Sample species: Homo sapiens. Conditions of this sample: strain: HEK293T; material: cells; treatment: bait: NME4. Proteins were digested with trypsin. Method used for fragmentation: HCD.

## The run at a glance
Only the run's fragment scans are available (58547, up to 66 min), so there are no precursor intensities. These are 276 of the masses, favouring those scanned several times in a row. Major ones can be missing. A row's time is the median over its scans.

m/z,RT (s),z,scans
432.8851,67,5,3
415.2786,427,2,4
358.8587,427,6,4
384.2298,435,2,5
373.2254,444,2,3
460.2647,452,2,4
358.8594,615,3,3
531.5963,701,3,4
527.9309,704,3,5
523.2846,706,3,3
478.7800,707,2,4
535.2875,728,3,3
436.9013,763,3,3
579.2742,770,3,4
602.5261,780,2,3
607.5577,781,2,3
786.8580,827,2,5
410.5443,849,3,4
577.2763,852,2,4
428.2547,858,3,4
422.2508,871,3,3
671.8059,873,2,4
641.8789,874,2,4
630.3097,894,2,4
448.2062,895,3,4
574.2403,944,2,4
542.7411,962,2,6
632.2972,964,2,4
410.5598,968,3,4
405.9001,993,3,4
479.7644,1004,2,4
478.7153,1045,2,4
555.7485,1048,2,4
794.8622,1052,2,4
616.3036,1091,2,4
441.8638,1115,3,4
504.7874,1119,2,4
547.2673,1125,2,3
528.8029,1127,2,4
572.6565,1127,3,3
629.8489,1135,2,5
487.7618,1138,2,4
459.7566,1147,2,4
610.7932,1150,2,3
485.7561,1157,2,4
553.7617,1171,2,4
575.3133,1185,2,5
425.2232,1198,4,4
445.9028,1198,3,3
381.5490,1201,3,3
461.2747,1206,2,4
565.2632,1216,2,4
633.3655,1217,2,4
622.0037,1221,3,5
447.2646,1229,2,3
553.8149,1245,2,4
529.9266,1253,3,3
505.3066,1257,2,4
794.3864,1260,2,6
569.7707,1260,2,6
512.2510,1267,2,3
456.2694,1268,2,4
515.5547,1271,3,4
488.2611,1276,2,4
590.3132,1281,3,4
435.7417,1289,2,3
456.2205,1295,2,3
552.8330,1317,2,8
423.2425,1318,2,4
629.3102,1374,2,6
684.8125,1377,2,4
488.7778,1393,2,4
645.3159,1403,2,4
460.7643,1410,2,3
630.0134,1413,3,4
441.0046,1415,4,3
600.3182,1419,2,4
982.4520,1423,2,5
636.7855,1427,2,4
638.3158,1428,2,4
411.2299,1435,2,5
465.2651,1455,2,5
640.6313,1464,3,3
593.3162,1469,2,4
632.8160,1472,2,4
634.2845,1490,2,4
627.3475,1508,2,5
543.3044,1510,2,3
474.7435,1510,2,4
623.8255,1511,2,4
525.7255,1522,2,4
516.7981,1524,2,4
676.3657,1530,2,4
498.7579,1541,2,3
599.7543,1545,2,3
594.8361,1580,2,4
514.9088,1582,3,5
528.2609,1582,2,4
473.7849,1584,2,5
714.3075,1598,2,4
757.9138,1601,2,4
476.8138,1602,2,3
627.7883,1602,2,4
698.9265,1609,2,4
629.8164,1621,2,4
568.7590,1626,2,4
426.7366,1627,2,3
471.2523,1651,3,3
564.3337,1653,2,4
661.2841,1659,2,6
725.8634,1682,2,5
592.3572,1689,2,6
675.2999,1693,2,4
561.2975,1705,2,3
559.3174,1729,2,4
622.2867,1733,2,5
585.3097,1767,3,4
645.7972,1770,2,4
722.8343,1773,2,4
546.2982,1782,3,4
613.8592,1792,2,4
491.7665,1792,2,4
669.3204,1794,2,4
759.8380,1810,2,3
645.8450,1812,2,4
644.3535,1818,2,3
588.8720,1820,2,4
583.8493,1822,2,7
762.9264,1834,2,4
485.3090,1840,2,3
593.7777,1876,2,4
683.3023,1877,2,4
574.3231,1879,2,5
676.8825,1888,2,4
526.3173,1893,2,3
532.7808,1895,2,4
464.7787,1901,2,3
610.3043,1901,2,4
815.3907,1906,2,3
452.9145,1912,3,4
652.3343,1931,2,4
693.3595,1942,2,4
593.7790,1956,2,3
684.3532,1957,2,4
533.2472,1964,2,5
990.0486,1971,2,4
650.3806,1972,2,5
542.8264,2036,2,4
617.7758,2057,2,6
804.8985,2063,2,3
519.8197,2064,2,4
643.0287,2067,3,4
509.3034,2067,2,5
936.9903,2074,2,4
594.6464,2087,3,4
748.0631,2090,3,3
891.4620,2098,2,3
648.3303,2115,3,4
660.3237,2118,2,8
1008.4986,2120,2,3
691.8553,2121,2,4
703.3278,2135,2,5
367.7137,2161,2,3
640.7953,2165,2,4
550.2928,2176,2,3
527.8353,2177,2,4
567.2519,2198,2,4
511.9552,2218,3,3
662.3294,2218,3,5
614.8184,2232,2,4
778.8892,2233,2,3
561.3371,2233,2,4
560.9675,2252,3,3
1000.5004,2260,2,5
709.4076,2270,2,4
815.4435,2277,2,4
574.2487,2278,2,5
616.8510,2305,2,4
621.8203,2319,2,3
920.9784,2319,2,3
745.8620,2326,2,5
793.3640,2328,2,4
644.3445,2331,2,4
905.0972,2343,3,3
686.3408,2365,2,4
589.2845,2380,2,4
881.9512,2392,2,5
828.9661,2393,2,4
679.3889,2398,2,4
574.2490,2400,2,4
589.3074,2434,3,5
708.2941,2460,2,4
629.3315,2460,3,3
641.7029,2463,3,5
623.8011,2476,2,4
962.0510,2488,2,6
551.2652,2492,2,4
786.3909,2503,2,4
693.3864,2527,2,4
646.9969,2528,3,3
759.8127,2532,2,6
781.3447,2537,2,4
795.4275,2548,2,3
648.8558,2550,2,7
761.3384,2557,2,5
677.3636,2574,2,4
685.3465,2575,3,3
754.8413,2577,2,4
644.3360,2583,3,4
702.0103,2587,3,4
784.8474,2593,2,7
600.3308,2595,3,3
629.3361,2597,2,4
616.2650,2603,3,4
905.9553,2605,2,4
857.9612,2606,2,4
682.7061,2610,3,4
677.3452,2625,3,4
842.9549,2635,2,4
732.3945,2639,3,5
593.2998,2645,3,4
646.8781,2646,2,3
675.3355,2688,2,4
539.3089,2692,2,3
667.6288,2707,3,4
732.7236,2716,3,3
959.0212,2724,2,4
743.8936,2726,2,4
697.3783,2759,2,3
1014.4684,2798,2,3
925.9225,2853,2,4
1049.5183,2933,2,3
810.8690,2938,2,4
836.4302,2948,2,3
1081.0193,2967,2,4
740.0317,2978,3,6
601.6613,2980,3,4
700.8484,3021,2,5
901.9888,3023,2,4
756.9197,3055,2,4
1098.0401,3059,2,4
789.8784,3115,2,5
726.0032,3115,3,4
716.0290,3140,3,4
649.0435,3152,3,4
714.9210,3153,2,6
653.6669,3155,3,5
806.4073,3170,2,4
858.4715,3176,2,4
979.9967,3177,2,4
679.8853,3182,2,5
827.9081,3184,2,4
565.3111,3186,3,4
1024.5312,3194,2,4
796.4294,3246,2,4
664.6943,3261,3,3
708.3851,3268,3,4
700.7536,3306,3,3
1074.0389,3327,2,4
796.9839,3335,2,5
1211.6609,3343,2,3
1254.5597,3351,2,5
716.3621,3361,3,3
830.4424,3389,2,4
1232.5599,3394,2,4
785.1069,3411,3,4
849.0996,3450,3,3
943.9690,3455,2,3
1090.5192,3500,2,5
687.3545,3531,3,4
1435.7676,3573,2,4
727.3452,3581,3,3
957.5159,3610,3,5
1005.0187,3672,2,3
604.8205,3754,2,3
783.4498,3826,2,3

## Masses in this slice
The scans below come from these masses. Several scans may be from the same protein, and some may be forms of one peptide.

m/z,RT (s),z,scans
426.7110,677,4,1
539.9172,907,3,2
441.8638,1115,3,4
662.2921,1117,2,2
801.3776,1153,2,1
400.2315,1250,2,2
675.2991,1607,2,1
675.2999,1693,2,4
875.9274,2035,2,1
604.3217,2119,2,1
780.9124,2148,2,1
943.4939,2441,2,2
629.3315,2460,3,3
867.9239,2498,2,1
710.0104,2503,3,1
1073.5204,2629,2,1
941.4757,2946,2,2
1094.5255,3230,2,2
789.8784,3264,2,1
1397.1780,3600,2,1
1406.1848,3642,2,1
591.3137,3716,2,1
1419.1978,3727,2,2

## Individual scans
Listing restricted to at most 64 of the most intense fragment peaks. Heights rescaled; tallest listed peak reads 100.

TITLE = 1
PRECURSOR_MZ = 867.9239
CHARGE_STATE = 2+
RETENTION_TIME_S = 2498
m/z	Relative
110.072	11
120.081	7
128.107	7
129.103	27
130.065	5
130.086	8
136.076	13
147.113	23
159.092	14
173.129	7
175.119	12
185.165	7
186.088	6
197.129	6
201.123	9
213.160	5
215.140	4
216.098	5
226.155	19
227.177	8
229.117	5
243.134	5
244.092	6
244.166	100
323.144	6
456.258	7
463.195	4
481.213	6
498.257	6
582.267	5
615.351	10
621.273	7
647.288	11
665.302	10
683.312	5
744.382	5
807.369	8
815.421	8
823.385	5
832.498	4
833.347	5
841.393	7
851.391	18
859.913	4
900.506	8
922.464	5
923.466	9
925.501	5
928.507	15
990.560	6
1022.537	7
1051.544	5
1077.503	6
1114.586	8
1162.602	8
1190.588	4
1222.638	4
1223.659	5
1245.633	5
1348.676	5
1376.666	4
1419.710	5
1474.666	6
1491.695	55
Fragment assignments: 147.113 y(1) | 244.166 y(2) | 621.273 y(5) | 744.382 b(6) | 815.421 b(7) | 928.507 b(8) | 1114.586 b(9) | 1245.633 b(10) | 1376.666 b(11) | 1491.695 b(12) | 129.103 y(1)-H2O | 130.086 y(1)-NH3 | 226.155 y(2)-H2O | 1474.666 b(12)-NH3 | 900.506 a(8) | 1348.676 a(11) | 197.129 internal TL-H2O | 215.140 internal TL | 216.098 internal NT | 159.092 imm W
Proposed sequence: RMNTLQAIWMMDPK [very likely]

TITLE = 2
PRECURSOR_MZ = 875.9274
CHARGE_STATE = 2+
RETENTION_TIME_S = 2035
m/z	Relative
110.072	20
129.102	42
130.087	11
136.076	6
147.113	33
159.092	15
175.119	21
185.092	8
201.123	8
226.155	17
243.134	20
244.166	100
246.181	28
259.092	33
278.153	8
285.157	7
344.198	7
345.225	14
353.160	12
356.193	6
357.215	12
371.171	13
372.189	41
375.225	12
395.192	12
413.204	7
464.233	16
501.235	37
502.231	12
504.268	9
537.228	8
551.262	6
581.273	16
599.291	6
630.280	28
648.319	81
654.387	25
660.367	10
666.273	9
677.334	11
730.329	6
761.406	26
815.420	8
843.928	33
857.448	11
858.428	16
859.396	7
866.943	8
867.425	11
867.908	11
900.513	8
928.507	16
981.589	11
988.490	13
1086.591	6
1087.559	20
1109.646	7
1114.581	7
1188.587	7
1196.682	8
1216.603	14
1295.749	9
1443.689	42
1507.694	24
Relative to scan 1, the neutral mass is about 16.01 Da heavier. The peaks in common include scan 1's b(7), b(8), b(9), y(1) and y(2). Shifted by that mass: that scan's b(12) to 1507.694.
Fragment assignments: 147.113 y(1) | 244.166 y(2) | 815.420 b(7) | 928.507 b(8) | 1114.581 b(9) | 1507.694 b(12) | 129.102 y(1)-H2O | 130.087 y(1)-NH3 | 226.155 y(2)-H2O | 1443.689 b(12)-CH4SO | 900.513 a(8) | 1086.591 a(9) | 843.928 p-CH4SO++ | 159.092 imm W
Proposed sequence: RMNTLQAIWM[Oxidation]MDPK [toss-up] or RMNTLQAIWMM[Oxidation]DPK [toss-up]
The doubt is over which residue is modified.

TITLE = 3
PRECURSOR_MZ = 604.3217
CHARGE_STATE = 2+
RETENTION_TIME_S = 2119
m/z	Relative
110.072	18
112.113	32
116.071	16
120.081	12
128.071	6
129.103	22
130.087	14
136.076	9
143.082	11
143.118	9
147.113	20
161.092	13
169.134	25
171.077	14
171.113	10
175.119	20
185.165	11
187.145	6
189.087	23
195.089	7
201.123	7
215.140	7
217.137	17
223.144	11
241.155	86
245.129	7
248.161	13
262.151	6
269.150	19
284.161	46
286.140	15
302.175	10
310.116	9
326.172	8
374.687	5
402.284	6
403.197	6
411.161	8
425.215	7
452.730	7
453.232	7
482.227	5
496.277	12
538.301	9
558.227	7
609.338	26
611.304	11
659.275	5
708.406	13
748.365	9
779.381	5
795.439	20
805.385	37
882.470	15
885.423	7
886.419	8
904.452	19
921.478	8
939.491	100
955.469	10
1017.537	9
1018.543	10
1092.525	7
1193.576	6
Fragment assignments: 175.119 y(1) | 262.151 y(2) | 425.215 y(3) | 538.301 y(4) | 609.338 y(5) | 708.406 y(6) | 795.439 y(7) | 882.470 y(8) | 939.491 y(9) | 269.150 b(2) | 326.172 b(3) | 921.478 y(9)-H2O | 482.227 b(5)-H2O | 128.071 a(1) | 241.155 a(2) | 136.076 imm Y
Proposed sequence: [Delta:H(2)C(2)]-ELGSSVALYSR [very likely]

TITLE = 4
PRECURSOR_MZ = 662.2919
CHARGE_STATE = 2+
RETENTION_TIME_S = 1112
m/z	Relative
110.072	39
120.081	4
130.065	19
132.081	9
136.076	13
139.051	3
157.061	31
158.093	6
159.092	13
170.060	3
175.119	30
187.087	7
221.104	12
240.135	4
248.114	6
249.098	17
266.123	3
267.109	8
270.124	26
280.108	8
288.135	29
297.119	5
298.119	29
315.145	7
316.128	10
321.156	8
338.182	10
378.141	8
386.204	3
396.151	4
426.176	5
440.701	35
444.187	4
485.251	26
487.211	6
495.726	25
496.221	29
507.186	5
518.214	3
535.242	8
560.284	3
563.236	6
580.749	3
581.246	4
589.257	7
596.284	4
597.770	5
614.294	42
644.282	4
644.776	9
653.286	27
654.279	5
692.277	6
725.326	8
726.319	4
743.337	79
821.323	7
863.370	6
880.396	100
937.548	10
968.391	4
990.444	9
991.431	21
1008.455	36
Fragment assignments: 175.119 y(1) | 338.182 y(2) | 485.251 y(3) | 614.294 y(4) | 743.337 y(5) | 880.396 y(6) | 440.701 y(6)++ | 1008.455 y(7) | 597.770 y(8)++ | 316.128 b(2) | 444.187 b(3) | 581.246 b(4) | 158.093 y(1)-NH3 | 321.156 y(2)-NH3 | 596.284 y(4)-H2O | 725.326 y(5)-H2O | 863.370 y(6)-NH3 | 990.444 y(7)-H2O | 991.431 y(7)-NH3 | 495.726 y(7)-H2O++ | 496.221 y(7)-NH3++ | 589.257 y(8)-NH3++ | 298.119 b(2)-H2O | 426.176 b(3)-H2O | 563.236 b(4)-H2O | 692.277 b(5)-H2O | 821.323 b(6)-H2O | 968.391 b(7)-H2O | 288.135 a(2) | 653.286 p-H2O++ | 249.098 internal HE-H2O | 266.123 internal QH | 267.109 internal HE | 315.145 internal WQ | 378.141 internal HEE-H2O | 396.151 internal HEE | 110.072 imm H | 120.081 imm F | 136.076 imm Y | 159.092 imm W
Proposed sequence: EWQHEEFYR [near certain]

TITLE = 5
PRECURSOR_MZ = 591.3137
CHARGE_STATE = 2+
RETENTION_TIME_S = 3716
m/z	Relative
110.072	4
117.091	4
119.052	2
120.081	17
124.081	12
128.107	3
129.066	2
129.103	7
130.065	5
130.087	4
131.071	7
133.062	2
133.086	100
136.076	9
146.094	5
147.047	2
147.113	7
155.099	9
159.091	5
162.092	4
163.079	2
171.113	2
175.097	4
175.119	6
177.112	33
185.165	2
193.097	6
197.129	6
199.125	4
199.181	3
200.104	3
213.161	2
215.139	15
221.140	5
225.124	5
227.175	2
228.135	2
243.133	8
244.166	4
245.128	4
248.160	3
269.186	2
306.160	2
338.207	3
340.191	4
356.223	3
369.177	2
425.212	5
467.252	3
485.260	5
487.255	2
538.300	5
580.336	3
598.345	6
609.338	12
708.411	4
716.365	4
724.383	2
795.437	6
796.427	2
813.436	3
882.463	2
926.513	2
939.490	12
Compared with scan 3, the neutral mass is about 26.02 Da lighter. Shared peaks include that scan's y(1), y(3), y(4), y(5), y(6), y(7), y(8) and y(9). Shifted by that mass: that scan's b(2) to 243.133.
Fragment assignments: 175.119 y(1) | 425.212 y(3) | 538.300 y(4) | 609.338 y(5) | 708.411 y(6) | 795.437 y(7) | 882.463 y(8) | 939.490 y(9) | 243.133 b(2) | 245.128 y(2)-NH3 | 225.124 b(2)-H2O | 369.177 b(4)-H2O | 215.139 a(2) | 136.076 imm Y
Proposed sequence: ELGSSVALYSR [near certain]

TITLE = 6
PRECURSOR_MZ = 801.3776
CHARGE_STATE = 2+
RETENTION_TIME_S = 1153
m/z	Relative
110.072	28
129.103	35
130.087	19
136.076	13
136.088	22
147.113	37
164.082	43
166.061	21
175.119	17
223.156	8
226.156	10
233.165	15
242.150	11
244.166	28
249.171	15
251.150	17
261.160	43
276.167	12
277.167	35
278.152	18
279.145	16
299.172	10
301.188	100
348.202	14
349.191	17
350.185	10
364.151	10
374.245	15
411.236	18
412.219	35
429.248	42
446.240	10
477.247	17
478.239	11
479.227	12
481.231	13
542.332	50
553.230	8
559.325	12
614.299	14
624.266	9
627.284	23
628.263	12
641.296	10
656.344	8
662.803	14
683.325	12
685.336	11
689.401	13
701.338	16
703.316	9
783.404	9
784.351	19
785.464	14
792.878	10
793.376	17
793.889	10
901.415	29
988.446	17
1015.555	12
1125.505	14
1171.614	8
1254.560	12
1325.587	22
Fragment assignments: 147.113 y(1) | 278.152 y(2) | 349.191 y(3) | 478.239 y(4) | 641.296 y(5) | 901.415 y(7) | 988.446 y(8) | 1125.505 y(9) | 1254.560 y(10) | 1325.587 y(11) | 164.082 b(1) | 277.167 b(2) | 348.202 b(3) | 477.247 b(4) | 701.338 b(6) | 481.231 b(8)++ | 627.284 b(10)++ | 662.803 b(11)++ | 129.103 y(1)-H2O | 130.087 y(1)-NH3 | 624.266 y(5)-NH3 | 683.325 b(6)-H2O | 136.088 a(1) | 249.171 a(2) | 364.151 internal YEA | 553.230 internal PYYE | 110.072 imm H | 136.076 imm Y
Proposed sequence: [Delta:H(2)C(2)]-HLAEHSPYYEAMK [very likely]

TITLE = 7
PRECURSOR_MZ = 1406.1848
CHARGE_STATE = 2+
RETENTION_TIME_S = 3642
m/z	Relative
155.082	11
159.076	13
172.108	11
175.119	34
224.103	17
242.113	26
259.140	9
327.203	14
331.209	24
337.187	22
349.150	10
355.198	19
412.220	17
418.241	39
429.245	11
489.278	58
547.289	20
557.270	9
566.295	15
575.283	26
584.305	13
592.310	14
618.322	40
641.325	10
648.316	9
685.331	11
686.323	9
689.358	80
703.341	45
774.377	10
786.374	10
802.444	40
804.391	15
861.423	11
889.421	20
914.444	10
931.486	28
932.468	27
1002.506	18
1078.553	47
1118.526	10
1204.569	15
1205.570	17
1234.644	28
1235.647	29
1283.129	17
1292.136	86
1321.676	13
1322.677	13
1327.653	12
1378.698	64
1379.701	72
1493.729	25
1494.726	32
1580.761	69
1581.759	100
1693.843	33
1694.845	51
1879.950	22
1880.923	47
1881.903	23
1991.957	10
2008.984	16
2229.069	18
Fragment assignments: 175.119 y(1) | 331.209 y(3) | 418.241 y(4) | 489.278 y(5) | 618.322 y(6) | 689.358 y(7) | 802.444 y(8) | 931.486 y(9) | 1078.553 y(10) | 1234.644 y(12) | 1321.676 y(13) | 1378.698 y(14) | 1493.729 y(15) | 1580.761 y(16) | 1693.843 y(17) | 159.076 b(2) | 584.305 b(7) | 641.325 b(8) | 804.391 b(9) | 1118.526 b(11) | 1283.129 y(25)-NH3++ | 566.295 b(7)-H2O | 786.374 b(9)-H2O | 914.444 b(10)-H2O | 155.082 internal PG | 224.103 internal PGS-H2O | 242.113 internal PGS | 349.150 internal GYQ | 355.198 internal PGSL | 412.220 internal PGSLG | 575.283 internal PGSLGY | 1235.647 y(12) iso1 | 1322.677 y(13) iso1 | 1379.701 y(14) iso1 | 1494.726 y(15) iso1 | 1581.759 y(16) iso1 | 1694.845 y(17) iso1
Proposed sequence: SAAPGSLGYQWLSDGSGVFEIAEASGVR [near certain]

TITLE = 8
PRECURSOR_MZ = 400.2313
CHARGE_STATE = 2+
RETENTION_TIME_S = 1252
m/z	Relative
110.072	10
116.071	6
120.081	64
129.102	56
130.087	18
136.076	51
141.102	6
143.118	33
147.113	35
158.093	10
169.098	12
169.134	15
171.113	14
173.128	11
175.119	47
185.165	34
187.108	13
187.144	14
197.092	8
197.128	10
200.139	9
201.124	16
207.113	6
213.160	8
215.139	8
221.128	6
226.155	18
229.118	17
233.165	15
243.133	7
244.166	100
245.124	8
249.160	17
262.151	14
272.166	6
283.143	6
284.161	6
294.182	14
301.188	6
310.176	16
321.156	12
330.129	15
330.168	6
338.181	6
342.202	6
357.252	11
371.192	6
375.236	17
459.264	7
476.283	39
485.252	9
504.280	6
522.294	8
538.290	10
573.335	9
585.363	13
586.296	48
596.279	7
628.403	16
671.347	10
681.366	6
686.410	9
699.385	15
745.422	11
Fragment assignments: 147.113 y(1) | 244.166 y(2) | 357.252 y(3) | 585.363 y(5) | 686.410 y(6) | 330.129 b(3) | 129.102 y(1)-H2O | 130.087 y(1)-NH3 | 226.155 y(2)-H2O | 197.092 b(2)-H2O | 538.290 b(5)-H2O | 187.108 a(2) | 330.168 internal TDI | 342.202 internal DIL
Proposed sequence: [Acetyl]-ATDILPK [very likely]

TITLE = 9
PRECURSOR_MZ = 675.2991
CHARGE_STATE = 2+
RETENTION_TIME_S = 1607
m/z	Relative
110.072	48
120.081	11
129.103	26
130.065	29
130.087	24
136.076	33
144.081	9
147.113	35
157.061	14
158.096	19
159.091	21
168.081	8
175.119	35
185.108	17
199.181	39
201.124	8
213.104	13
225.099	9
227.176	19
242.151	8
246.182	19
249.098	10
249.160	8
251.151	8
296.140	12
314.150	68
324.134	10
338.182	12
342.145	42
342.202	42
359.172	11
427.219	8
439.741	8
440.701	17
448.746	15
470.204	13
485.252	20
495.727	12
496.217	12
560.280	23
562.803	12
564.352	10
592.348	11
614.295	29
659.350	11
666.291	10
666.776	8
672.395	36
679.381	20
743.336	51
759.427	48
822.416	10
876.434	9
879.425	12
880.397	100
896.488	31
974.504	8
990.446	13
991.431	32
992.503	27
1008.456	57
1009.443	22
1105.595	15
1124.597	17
Compared with scan 4, this peptide measures about 26.01 Da heavier. Recurring here: scan 4's y(1), y(2), y(3), y(4), y(5), y(6), y(6)++ and y(7). Moved by the same mass: that scan's b(2) to 342.145, b(3) to 470.204.
Fragment assignments: 175.119 y(1) | 338.182 y(2) | 485.252 y(3) | 614.295 y(4) | 743.336 y(5) | 880.397 y(6) | 440.701 y(6)++ | 1008.456 y(7) | 342.145 b(2) | 470.204 b(3) | 990.446 y(7)-H2O | 991.431 y(7)-NH3 | 495.727 y(7)-H2O++ | 496.217 y(7)-NH3++ | 324.134 b(2)-H2O | 314.150 a(2) | 666.291 p-H2O++ | 110.072 imm H | 120.081 imm F | 136.076 imm Y | 159.091 imm W
Proposed sequence: [Delta:H(2)C(2)]-EWQHEEFYR [very likely]

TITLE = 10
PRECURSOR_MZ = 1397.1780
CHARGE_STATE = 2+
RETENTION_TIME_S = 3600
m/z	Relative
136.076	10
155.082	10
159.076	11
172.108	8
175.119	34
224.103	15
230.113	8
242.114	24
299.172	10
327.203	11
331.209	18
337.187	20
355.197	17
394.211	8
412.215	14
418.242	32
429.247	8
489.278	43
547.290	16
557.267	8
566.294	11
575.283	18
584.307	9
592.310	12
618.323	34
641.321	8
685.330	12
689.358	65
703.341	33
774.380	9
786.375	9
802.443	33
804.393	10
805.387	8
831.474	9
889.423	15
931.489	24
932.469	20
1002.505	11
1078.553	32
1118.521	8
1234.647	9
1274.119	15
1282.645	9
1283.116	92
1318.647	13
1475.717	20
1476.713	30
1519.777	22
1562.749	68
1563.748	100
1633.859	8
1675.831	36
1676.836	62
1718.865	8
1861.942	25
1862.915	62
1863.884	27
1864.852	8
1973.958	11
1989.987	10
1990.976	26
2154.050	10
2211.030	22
Fragment assignments: 175.119 y(1) | 331.209 y(3) | 418.242 y(4) | 489.278 y(5) | 618.323 y(6) | 689.358 y(7) | 802.443 y(8) | 931.489 y(9) | 1078.553 y(10) | 1234.647 y(12) | 1475.717 y(15) | 1562.749 y(16) | 1675.831 y(17) | 1989.987 y(19) | 159.076 b(2) | 230.113 b(3) | 584.307 b(7) | 641.321 b(8) | 804.393 b(9) | 1118.521 b(11) | 1318.647 b(13) | 1274.119 y(25)-NH3++ | 566.294 b(7)-H2O | 786.375 b(9)-H2O | 155.082 internal PG | 224.103 internal PGS-H2O | 242.114 internal PGS | 355.197 internal PGSL | 575.283 internal PGSLGY | 136.076 imm Y | 1476.713 y(15) iso1 | 1563.748 y(16) iso1 | 1676.836 y(17) iso1
Proposed sequence: SAAPGSLGYQWLSD[Dehydrated]GSGVFEIAEASGVR [toss-up] or SAAPGSLGYQWLSDGS[Dehydrated]GVFEIAEASGVR [toss-up]
The doubt is over which residue is modified.

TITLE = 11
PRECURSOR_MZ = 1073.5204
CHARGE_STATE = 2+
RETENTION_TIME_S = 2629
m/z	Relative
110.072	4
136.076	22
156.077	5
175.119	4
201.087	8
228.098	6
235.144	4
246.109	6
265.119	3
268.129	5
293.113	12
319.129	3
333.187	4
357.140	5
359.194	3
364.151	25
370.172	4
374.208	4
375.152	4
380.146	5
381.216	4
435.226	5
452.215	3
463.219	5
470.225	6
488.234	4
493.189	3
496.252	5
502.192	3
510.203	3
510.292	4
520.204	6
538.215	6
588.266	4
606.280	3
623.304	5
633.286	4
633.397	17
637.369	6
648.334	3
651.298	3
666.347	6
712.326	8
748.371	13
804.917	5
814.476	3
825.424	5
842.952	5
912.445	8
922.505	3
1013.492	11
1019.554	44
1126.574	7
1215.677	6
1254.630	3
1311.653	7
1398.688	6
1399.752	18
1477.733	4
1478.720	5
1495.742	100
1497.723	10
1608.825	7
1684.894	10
Fragment assignments: 175.119 y(1) | 333.187 y(3) | 496.252 y(4) | 712.326 y(6) | 912.445 y(8) | 1013.492 y(9) | 1126.574 y(10) | 1254.630 y(11) | 1311.653 y(12) | 1398.688 y(13) | 1495.742 y(14) | 748.371 y(14)++ | 1608.825 y(15) | 804.917 y(15)++ | 293.113 b(2) | 380.146 b(3) | 538.215 b(5) | 651.298 b(6) | 1477.733 y(14)-H2O | 1478.720 y(14)-NH3 | 520.204 b(5)-H2O | 633.286 b(6)-H2O | 265.119 a(2) | 623.304 a(6) | 228.098 internal SSA-H2O | 246.109 internal SSA | 359.194 internal SSAL | 364.151 internal EYA | 370.172 internal PSGQ | 375.152 internal ESSA | 136.076 imm Y
Proposed sequence: YESSALPSGQLTSLSEYASR [near certain]

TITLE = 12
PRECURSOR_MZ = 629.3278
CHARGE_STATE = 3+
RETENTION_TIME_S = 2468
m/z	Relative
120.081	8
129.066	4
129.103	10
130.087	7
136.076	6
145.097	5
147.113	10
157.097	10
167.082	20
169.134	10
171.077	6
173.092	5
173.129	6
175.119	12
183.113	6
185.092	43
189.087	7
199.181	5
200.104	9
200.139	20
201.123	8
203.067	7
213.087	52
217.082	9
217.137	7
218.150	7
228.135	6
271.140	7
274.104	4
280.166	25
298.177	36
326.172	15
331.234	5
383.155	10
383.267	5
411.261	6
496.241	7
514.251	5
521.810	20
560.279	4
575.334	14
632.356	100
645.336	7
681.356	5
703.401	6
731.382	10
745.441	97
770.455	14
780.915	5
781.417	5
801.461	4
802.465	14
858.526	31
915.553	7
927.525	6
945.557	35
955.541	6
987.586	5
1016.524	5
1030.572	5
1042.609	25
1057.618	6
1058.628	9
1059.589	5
Fragment assignments: 147.113 y(1) | 218.150 y(2) | 331.234 y(3) | 703.401 y(6) | 802.465 y(7) | 645.336 y(11)++ | 731.382 y(13)++ | 780.915 y(14)++ | 213.087 b(2) | 326.172 b(3) | 129.103 y(1)-H2O | 130.087 y(1)-NH3 | 200.139 y(2)-H2O | 201.123 y(2)-NH3 | 185.092 a(2) | 298.177 a(3) | 781.417 y(14)++ iso1
Proposed sequence: [Delta:H(2)C(2)]-EGIVTATEQEVKEDIAK [very likely]

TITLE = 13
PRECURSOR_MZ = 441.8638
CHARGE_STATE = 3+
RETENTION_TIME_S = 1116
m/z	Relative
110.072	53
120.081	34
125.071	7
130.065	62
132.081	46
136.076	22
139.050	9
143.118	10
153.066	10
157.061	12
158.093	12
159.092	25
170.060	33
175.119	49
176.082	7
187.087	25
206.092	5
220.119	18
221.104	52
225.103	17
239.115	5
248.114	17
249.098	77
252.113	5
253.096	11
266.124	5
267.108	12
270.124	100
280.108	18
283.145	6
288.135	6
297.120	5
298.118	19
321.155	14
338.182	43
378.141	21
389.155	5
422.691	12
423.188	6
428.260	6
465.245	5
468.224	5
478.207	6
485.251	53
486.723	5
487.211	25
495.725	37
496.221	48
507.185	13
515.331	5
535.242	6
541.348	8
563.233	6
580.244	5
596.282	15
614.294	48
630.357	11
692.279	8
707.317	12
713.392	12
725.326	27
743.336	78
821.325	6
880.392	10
The same neutral mass as scan 4, at another charge and at about the same time. Shared peaks include that scan's y(1), y(2), y(3), y(4), y(5) and y(6).
Fragment assignments: 175.119 y(1) | 338.182 y(2) | 485.251 y(3) | 614.294 y(4) | 743.336 y(5) | 880.392 y(6) | 158.093 y(1)-NH3 | 321.155 y(2)-NH3 | 468.224 y(3)-NH3 | 596.282 y(4)-H2O | 725.326 y(5)-H2O | 495.725 y(7)-H2O++ | 496.221 y(7)-NH3++ | 298.118 b(2)-H2O | 563.233 b(4)-H2O | 692.279 b(5)-H2O | 821.325 b(6)-H2O | 288.135 a(2) | 239.115 internal HE-CO | 249.098 internal HE-H2O | 266.124 internal QH | 267.108 internal HE | 110.072 imm H | 120.081 imm F | 136.076 imm Y | 159.092 imm W
Proposed sequence: EWQHEEFYR [near certain]

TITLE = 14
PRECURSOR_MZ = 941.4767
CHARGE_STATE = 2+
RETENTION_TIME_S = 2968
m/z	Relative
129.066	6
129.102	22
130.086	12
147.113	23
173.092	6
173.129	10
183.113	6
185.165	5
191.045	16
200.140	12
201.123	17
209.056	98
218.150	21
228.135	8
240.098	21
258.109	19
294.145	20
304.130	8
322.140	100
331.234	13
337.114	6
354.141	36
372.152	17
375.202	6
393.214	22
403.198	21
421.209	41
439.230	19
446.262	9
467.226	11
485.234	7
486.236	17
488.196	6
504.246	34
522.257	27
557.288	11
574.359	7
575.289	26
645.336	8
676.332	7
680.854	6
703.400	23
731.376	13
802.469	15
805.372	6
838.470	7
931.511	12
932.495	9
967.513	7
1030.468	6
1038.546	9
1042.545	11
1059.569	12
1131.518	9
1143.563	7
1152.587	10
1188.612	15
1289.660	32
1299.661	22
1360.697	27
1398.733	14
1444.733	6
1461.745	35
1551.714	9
Compared with scan 12, this peptide measures about 4.02 Da lighter. Shared peaks include that scan's y(1), y(2), y(3), y(6), y(7), y(11)++ and y(13)++. Shifted by that mass: that scan's b(3) to 322.140.
Fragment assignments: 147.113 y(1) | 218.150 y(2) | 331.234 y(3) | 446.262 y(4) | 703.400 y(6) | 802.469 y(7) | 931.511 y(8) | 1059.569 y(9) | 1188.612 y(10) | 1289.660 y(11) | 645.336 y(11)++ | 1360.697 y(12) | 680.854 y(12)++ | 1461.745 y(13) | 731.376 y(13)++ | 209.056 b(2) | 322.140 b(3) | 421.209 b(4) | 522.257 b(5) | 1551.714 b(14) | 129.102 y(1)-H2O | 130.086 y(1)-NH3 | 200.140 y(2)-H2O | 201.123 y(2)-NH3 | 557.288 y(5)-H2O | 1042.545 y(9)-NH3 | 191.045 b(2)-H2O | 304.130 b(3)-H2O | 403.198 b(4)-H2O | 504.246 b(5)-H2O | 676.332 b(7)-H2O | 805.372 b(8)-H2O | 294.145 a(3) | 393.214 a(4) | 173.092 internal TA | 240.098 internal EQ-H2O | 258.109 internal EQ | 488.196 internal TEQE
Proposed sequence: EGIVTATEQEVKEDIAK plus a sodium ion in place of a proton (+21.982 Da), site not determined [very likely]

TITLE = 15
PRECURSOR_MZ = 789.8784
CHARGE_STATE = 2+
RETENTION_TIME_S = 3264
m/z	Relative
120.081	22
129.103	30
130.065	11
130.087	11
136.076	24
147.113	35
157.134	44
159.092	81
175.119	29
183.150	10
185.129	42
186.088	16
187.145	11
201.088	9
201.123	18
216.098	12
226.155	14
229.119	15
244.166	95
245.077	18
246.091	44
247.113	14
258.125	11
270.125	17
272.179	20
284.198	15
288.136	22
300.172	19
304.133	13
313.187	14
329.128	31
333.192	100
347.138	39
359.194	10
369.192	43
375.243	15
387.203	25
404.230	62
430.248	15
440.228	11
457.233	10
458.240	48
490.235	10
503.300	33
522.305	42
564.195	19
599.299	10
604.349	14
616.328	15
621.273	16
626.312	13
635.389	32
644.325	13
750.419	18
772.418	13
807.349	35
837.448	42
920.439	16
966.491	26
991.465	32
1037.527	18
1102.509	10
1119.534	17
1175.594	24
Compared with scan 1, this peptide measures about 156.09 Da lighter. Recurring here: that scan's y(1), y(2) and y(5).
Fragment assignments: 147.113 y(1) | 244.166 y(2) | 359.194 y(3) | 490.235 y(4) | 621.273 y(5) | 807.349 y(6) | 920.439 y(7) | 1119.534 y(9) | 246.091 b(2) | 347.138 b(3) | 129.103 y(1)-H2O | 130.087 y(1)-NH3 | 226.155 y(2)-H2O | 1102.509 y(9)-NH3 | 329.128 b(3)-H2O | 313.187 internal LQA | 564.195 internal WMMD | 159.092 imm W
Proposed sequence: MNTLQAIWMMDPK [near certain]

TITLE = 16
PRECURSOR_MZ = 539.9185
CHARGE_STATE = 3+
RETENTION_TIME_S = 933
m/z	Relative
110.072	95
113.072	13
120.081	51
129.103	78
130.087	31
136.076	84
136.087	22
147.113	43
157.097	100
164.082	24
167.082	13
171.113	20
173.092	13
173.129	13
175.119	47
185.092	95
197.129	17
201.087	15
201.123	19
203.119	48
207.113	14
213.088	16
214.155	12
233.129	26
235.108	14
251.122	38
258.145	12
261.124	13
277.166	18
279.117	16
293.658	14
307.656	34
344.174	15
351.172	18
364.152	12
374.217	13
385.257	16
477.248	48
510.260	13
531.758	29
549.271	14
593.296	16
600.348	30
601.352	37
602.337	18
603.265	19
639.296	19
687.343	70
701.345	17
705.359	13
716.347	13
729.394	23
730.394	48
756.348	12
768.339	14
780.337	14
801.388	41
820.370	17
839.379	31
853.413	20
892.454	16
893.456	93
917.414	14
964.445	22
Compared with scan 6, the neutral mass is about 15.99 Da heavier. Recurring here: scan 6's b(1), b(2), b(4), b(6) and y(1). Moved by the same mass: that scan's y(7) to 917.414.
Fragment assignments: 147.113 y(1) | 917.414 y(7) | 164.082 b(1) | 277.166 b(2) | 477.248 b(4) | 307.656 b(5)++ | 701.345 b(6) | 351.172 b(6)++ | 129.103 y(1)-H2O | 130.087 y(1)-NH3 | 593.296 y(5)-CH4SO | 853.413 y(7)-CH4SO | 136.087 a(1) | 364.152 internal YEA | 110.072 imm H | 136.076 imm Y
Proposed sequence: [Delta:H(2)C(2)]-HLAEHSPYYEAM[Oxidation]K [very likely]

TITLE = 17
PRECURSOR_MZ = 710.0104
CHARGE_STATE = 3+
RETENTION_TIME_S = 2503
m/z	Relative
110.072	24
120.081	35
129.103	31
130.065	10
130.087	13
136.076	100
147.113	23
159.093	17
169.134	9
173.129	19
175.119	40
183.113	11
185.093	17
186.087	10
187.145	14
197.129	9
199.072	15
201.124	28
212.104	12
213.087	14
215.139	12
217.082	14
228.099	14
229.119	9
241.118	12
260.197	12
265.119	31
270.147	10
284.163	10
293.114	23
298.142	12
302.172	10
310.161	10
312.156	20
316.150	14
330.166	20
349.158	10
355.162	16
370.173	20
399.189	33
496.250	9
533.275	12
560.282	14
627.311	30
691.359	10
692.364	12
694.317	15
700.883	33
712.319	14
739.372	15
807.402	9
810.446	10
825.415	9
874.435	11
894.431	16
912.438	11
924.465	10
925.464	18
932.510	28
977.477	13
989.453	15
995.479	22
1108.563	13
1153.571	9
Fragment assignments: none made
Proposed sequence: none found

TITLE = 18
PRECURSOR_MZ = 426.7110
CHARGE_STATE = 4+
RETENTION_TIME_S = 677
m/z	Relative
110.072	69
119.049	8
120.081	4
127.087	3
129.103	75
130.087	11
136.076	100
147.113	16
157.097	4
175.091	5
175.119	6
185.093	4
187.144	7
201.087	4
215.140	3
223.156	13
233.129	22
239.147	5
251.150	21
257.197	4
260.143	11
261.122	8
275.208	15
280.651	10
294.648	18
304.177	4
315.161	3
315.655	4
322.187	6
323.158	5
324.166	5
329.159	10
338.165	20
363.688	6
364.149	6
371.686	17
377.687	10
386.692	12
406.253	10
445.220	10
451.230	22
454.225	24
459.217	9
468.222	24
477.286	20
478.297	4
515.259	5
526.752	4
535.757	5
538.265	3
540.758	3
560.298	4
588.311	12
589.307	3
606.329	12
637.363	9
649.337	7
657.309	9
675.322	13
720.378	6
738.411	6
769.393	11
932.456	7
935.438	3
Fragment assignments: 147.113 y(1) | 275.208 y(2) | 406.253 y(3) | 477.286 y(4) | 239.147 y(4)++ | 606.329 y(5) | 769.393 y(6) | 932.456 y(7) | 515.259 y(8)++ | 251.150 b(2) | 322.187 b(3) | 451.230 b(4) | 294.648 b(5)++ | 675.322 b(6) | 338.165 b(6)++ | 386.692 b(7)++ | 935.438 b(8) | 468.222 b(8)++ | 129.103 y(1)-H2O | 130.087 y(1)-NH3 | 257.197 y(2)-H2O | 589.307 y(5)-NH3 | 304.177 b(3)-H2O | 657.309 b(6)-H2O | 329.159 b(6)-H2O++ | 377.687 b(7)-H2O++ | 459.217 b(8)-H2O++ | 223.156 a(2) | 157.097 internal SP-CO | 185.093 internal SP | 201.087 internal AE | 233.129 internal PY-CO | 260.143 internal MK | 261.122 internal PY | 364.149 internal YEA | 110.072 imm H | 136.076 imm Y
Proposed sequence: HLAEHSPYYEAMKK [near certain]

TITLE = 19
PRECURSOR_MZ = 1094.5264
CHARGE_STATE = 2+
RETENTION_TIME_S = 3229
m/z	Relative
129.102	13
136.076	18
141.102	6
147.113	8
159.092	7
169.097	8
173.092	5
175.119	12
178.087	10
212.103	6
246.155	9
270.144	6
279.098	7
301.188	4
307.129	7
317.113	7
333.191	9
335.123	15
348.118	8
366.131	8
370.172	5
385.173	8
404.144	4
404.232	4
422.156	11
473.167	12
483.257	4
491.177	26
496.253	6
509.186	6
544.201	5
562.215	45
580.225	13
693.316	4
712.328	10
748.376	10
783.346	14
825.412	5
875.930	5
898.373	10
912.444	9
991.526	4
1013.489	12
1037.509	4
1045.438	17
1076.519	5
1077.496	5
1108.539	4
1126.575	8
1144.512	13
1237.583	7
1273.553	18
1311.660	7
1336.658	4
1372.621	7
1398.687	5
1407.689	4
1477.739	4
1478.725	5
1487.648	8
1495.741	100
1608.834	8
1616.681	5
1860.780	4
Against scan 11, this peptide measures about 42.01 Da heavier. Recurring here: that scan's y(8), y(9), y(10), y(12), y(13), y(14), y(14)++ and y(15). Moved by the same mass: scan 11's b(2) to 335.123, b(3) to 422.156, b(5) to 580.225, b(6) to 693.316.
Fragment assignments: 175.119 y(1) | 333.191 y(3) | 496.253 y(4) | 712.328 y(6) | 825.412 y(7) | 912.444 y(8) | 1013.489 y(9) | 1126.575 y(10) | 1311.660 y(12) | 1398.687 y(13) | 1495.741 y(14) | 748.376 y(14)++ | 1608.834 y(15) | 335.123 b(2) | 422.156 b(3) | 509.186 b(4) | 580.225 b(5) | 693.316 b(6) | 1477.739 y(14)-H2O | 1478.725 y(14)-NH3 | 317.113 b(2)-H2O | 404.144 b(3)-H2O | 491.177 b(4)-H2O | 562.215 b(5)-H2O | 1045.438 b(10)-NH3 | 178.087 a(1) | 307.129 a(2) | 370.172 internal PSGQ | 483.257 internal PSGQL | 136.076 imm Y
Proposed sequence: [Acetyl]-YESSALPSGQLTSLSEYASR [very likely]

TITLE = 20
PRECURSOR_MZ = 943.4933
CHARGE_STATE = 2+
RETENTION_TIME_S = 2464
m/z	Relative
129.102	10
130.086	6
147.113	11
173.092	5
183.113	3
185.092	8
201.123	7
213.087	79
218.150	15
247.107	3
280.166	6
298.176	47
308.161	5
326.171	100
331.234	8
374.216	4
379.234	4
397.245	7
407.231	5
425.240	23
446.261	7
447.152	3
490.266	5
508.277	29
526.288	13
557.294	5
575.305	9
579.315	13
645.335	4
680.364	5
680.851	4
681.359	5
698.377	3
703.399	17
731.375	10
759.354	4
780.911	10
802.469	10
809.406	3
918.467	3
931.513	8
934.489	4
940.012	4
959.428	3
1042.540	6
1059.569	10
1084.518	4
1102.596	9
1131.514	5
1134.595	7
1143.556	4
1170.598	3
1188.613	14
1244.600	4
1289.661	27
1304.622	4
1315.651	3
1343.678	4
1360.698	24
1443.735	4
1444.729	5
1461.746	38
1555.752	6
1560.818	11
Same neutral mass as scan 12, in a different charge state and at about the same time. Shared peaks include that scan's y(1), y(2), y(3), y(6), y(7), y(11)++, y(13)++ and y(14)++.
Fragment assignments: 147.113 y(1) | 218.150 y(2) | 331.234 y(3) | 446.261 y(4) | 575.305 y(5) | 703.399 y(6) | 802.469 y(7) | 931.513 y(8) | 1059.569 y(9) | 1188.613 y(10) | 1289.661 y(11) | 645.335 y(11)++ | 1360.698 y(12) | 680.851 y(12)++ | 1461.746 y(13) | 731.375 y(13)++ | 1560.818 y(14) | 780.911 y(14)++ | 213.087 b(2) | 326.171 b(3) | 425.240 b(4) | 526.288 b(5) | 698.377 b(7) | 1084.518 b(10) | 1555.752 b(14) | 129.102 y(1)-H2O | 130.086 y(1)-NH3 | 201.123 y(2)-NH3 | 557.294 y(5)-H2O | 1042.540 y(9)-NH3 | 1170.598 y(10)-H2O | 1343.678 y(12)-NH3 | 1443.735 y(13)-H2O | 1444.729 y(13)-NH3 | 308.161 b(3)-H2O | 407.231 b(4)-H2O | 508.277 b(5)-H2O | 579.315 b(6)-H2O | 680.364 b(7)-H2O | 809.406 b(8)-H2O | 185.092 a(2) | 298.176 a(3) | 397.245 a(4) | 934.489 p-H2O++ | 173.092 internal TA | 681.359 y(12)++ iso1
Proposed sequence: [Delta:H(2)C(2)]-EGIVTATEQEVKEDIAK [very likely]

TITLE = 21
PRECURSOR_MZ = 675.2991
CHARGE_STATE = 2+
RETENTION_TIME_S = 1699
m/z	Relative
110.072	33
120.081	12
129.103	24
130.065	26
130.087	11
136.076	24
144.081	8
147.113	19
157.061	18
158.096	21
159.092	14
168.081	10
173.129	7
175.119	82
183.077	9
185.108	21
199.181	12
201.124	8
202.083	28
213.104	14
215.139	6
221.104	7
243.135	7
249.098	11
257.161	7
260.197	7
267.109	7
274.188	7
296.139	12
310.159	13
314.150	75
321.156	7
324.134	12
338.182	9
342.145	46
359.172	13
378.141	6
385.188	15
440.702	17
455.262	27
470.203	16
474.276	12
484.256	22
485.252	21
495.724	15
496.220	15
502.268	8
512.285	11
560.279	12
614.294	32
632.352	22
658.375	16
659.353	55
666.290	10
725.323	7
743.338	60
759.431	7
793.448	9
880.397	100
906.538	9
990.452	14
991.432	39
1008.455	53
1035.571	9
Same precursor as scan 9, but 2 min later. The peaks in common include that scan's y(1), y(2), y(3), y(4), y(5), y(6), y(6)++ and y(7).
Fragment assignments: 175.119 y(1) | 338.182 y(2) | 485.252 y(3) | 614.294 y(4) | 743.338 y(5) | 880.397 y(6) | 440.702 y(6)++ | 1008.455 y(7) | 342.145 b(2) | 470.203 b(3) | 321.156 y(2)-NH3 | 725.323 y(5)-H2O | 990.452 y(7)-H2O | 991.432 y(7)-NH3 | 495.724 y(7)-H2O++ | 496.220 y(7)-NH3++ | 324.134 b(2)-H2O | 314.150 a(2) | 666.290 p-H2O++ | 249.098 internal HE-H2O | 267.109 internal HE | 110.072 imm H | 120.081 imm F | 136.076 imm Y | 159.092 imm W
Proposed sequence: [Delta:H(2)C(2)]-EWQHEEFYR [very likely]

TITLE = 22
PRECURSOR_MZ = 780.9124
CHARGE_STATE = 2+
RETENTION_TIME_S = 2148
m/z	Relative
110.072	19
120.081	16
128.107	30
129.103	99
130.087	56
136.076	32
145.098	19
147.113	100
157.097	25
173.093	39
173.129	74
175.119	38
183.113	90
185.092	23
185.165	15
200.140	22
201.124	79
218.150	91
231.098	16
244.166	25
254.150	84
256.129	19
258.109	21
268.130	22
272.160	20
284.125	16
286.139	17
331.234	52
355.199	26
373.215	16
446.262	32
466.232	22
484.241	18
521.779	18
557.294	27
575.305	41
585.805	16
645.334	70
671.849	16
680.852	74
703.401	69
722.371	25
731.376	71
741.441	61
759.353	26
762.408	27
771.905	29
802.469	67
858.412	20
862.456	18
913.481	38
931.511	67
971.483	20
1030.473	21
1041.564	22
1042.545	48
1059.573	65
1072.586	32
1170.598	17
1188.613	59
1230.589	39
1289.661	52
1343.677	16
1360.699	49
Compared with scan 14, this peptide measures about 321.13 Da lighter. Shared peaks include scan 14's y(8), y(9), y(10), y(11), y(11)++, y(12), y(12)++ and y(13)++. Moved by the same mass: scan 14's b(5) to 201.124 (b(2) here), b(14) to 1230.589 (b(11) here).
Fragment assignments: 147.113 y(1) | 218.150 y(2) | 331.234 y(3) | 446.262 y(4) | 575.305 y(5) | 703.401 y(6) | 802.469 y(7) | 931.511 y(8) | 1059.573 y(9) | 1188.613 y(10) | 1289.661 y(11) | 645.334 y(11)++ | 1360.699 y(12) | 680.852 y(12)++ | 731.376 y(13)++ | 201.124 b(2) | 272.160 b(3) | 759.353 b(7) | 1230.589 b(11) | 1343.677 b(12) | 129.103 y(1)-H2O | 130.087 y(1)-NH3 | 200.140 y(2)-H2O | 557.294 y(5)-H2O | 1041.564 y(9)-H2O | 1042.545 y(9)-NH3 | 521.779 y(9)-NH3++ | 1170.598 y(10)-H2O | 585.805 y(10)-H2O++ | 671.849 y(12)-H2O++ | 722.371 y(13)-H2O++ | 183.113 b(2)-H2O | 254.150 b(3)-H2O | 355.199 b(4)-H2O | 484.241 b(5)-H2O | 173.129 a(2) | 244.166 a(3) | 771.905 p-H2O++ | 145.098 internal TA-CO | 173.093 internal TA | 231.098 internal TE | 258.109 internal EQ
Proposed sequence: VTATEQEVKEDIAK [near certain]

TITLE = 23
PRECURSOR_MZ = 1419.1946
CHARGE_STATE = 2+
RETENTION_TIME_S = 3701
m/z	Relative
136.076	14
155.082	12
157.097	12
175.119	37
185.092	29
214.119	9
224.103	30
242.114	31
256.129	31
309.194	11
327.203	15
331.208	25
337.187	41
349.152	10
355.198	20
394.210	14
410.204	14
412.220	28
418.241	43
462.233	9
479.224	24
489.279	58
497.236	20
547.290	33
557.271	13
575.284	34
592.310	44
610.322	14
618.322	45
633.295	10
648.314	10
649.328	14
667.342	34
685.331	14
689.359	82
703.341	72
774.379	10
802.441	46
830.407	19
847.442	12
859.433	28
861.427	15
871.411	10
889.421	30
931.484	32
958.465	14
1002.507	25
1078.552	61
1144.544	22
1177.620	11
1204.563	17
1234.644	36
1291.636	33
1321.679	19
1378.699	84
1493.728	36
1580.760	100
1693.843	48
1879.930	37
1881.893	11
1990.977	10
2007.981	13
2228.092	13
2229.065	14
Compared with scan 7, the neutral mass is about 26.02 Da heavier. The peaks in common include that scan's y(9), y(10), y(12), y(13), y(14), y(15), y(16) and y(17). Shifted by that mass: that scan's b(2) to 185.092, b(7) to 610.322, b(8) to 667.342, b(9) to 830.407, b(11) to 1144.544.
Fragment assignments: 175.119 y(1) | 331.208 y(3) | 418.241 y(4) | 489.279 y(5) | 618.322 y(6) | 689.359 y(7) | 802.441 y(8) | 931.484 y(9) | 1078.552 y(10) | 1177.620 y(11) | 1234.644 y(12) | 1321.679 y(13) | 1378.699 y(14) | 1493.728 y(15) | 1580.760 y(16) | 1693.843 y(17) | 1879.930 y(18) | 2007.981 y(19) | 1291.636 y(25)++ | 185.092 b(2) | 256.129 b(3) | 410.204 b(5) | 497.236 b(6) | 610.322 b(7) | 667.342 b(8) | 830.407 b(9) | 958.465 b(10) | 1144.544 b(11) | 479.224 b(6)-H2O | 592.310 b(7)-H2O | 649.328 b(8)-H2O | 157.097 a(2) | 155.082 internal PG | 224.103 internal PGS-H2O | 242.114 internal PGS | 349.152 internal GYQ | 355.198 internal PGSL | 412.220 internal PGSLG | 462.233 internal LGYQ | 575.284 internal PGSLGY | 136.076 imm Y
Proposed sequence: [Delta:H(2)C(2)]-SAAPGSLGYQWLSDGSGVFEIAEASGVR [likely]

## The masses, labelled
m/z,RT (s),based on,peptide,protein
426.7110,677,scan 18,HLAEHSPYYEAMKK,TRAP1
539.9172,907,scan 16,[Delta:H(2)C(2)]-HLAEHSPYYEAM[Oxidation]K,TRAP1
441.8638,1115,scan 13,EWQHEEFYR,TRAP1
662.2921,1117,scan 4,EWQHEEFYR,TRAP1
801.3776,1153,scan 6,[Delta:H(2)C(2)]-HLAEHSPYYEAMK,TRAP1
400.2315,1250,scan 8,[Acetyl]-ATDILPK,TRAP1
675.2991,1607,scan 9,[Delta:H(2)C(2)]-EWQHEEFYR,TRAP1
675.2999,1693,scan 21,[Delta:H(2)C(2)]-EWQHEEFYR,TRAP1
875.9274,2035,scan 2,RMNTLQAIWM[Oxidation]MDPK (site uncertain),TRAP1
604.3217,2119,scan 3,[Delta:H(2)C(2)]-ELGSSVALYSR,TRAP1
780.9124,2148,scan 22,VTATEQEVKEDIAK,TRAP1
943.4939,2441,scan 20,[Delta:H(2)C(2)]-EGIVTATEQEVKEDIAK,TRAP1
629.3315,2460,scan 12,[Delta:H(2)C(2)]-EGIVTATEQEVKEDIAK,TRAP1
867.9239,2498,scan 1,RMNTLQAIWMMDPK,TRAP1
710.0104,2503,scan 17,unknown,-
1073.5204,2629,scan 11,YESSALPSGQLTSLSEYASR,TRAP1
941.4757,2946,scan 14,EGIVTATEQEVKEDIAK with a sodium ion in place of a proton (+21.982 Da); the site is not settled,TRAP1
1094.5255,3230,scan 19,[Acetyl]-YESSALPSGQLTSLSEYASR,TRAP1
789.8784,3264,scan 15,MNTLQAIWMMDPK,TRAP1
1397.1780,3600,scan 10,SAAPGSLGYQWLSD[Dehydrated]GSGVFEIAEASGVR (site uncertain),TRAP1
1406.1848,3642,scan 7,SAAPGSLGYQWLSDGSGVFEIAEASGVR,TRAP1
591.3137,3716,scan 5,ELGSSVALYSR,TRAP1
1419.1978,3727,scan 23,[Delta:H(2)C(2)]-SAAPGSLGYQWLSDGSGVFEIAEASGVR (uncertain),"TRAP1, if the peptide is right"

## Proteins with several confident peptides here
- Scans 1, 2, 3, 4, 5, 6, 7, 8, 9, 10, 11, 12, 13, 14, 15, 16, 18, 19, 20, 21 and 22: 11 peptides of Heat shock protein 75 kDa, mitochondrial (TRAP1, Q12931). These scans cover residues 221-248, 291-304, 308-316, 358-368, 376-382, 450-466, 470-489 and 506-519 of its 704 residues. Scan 23 may belong here too.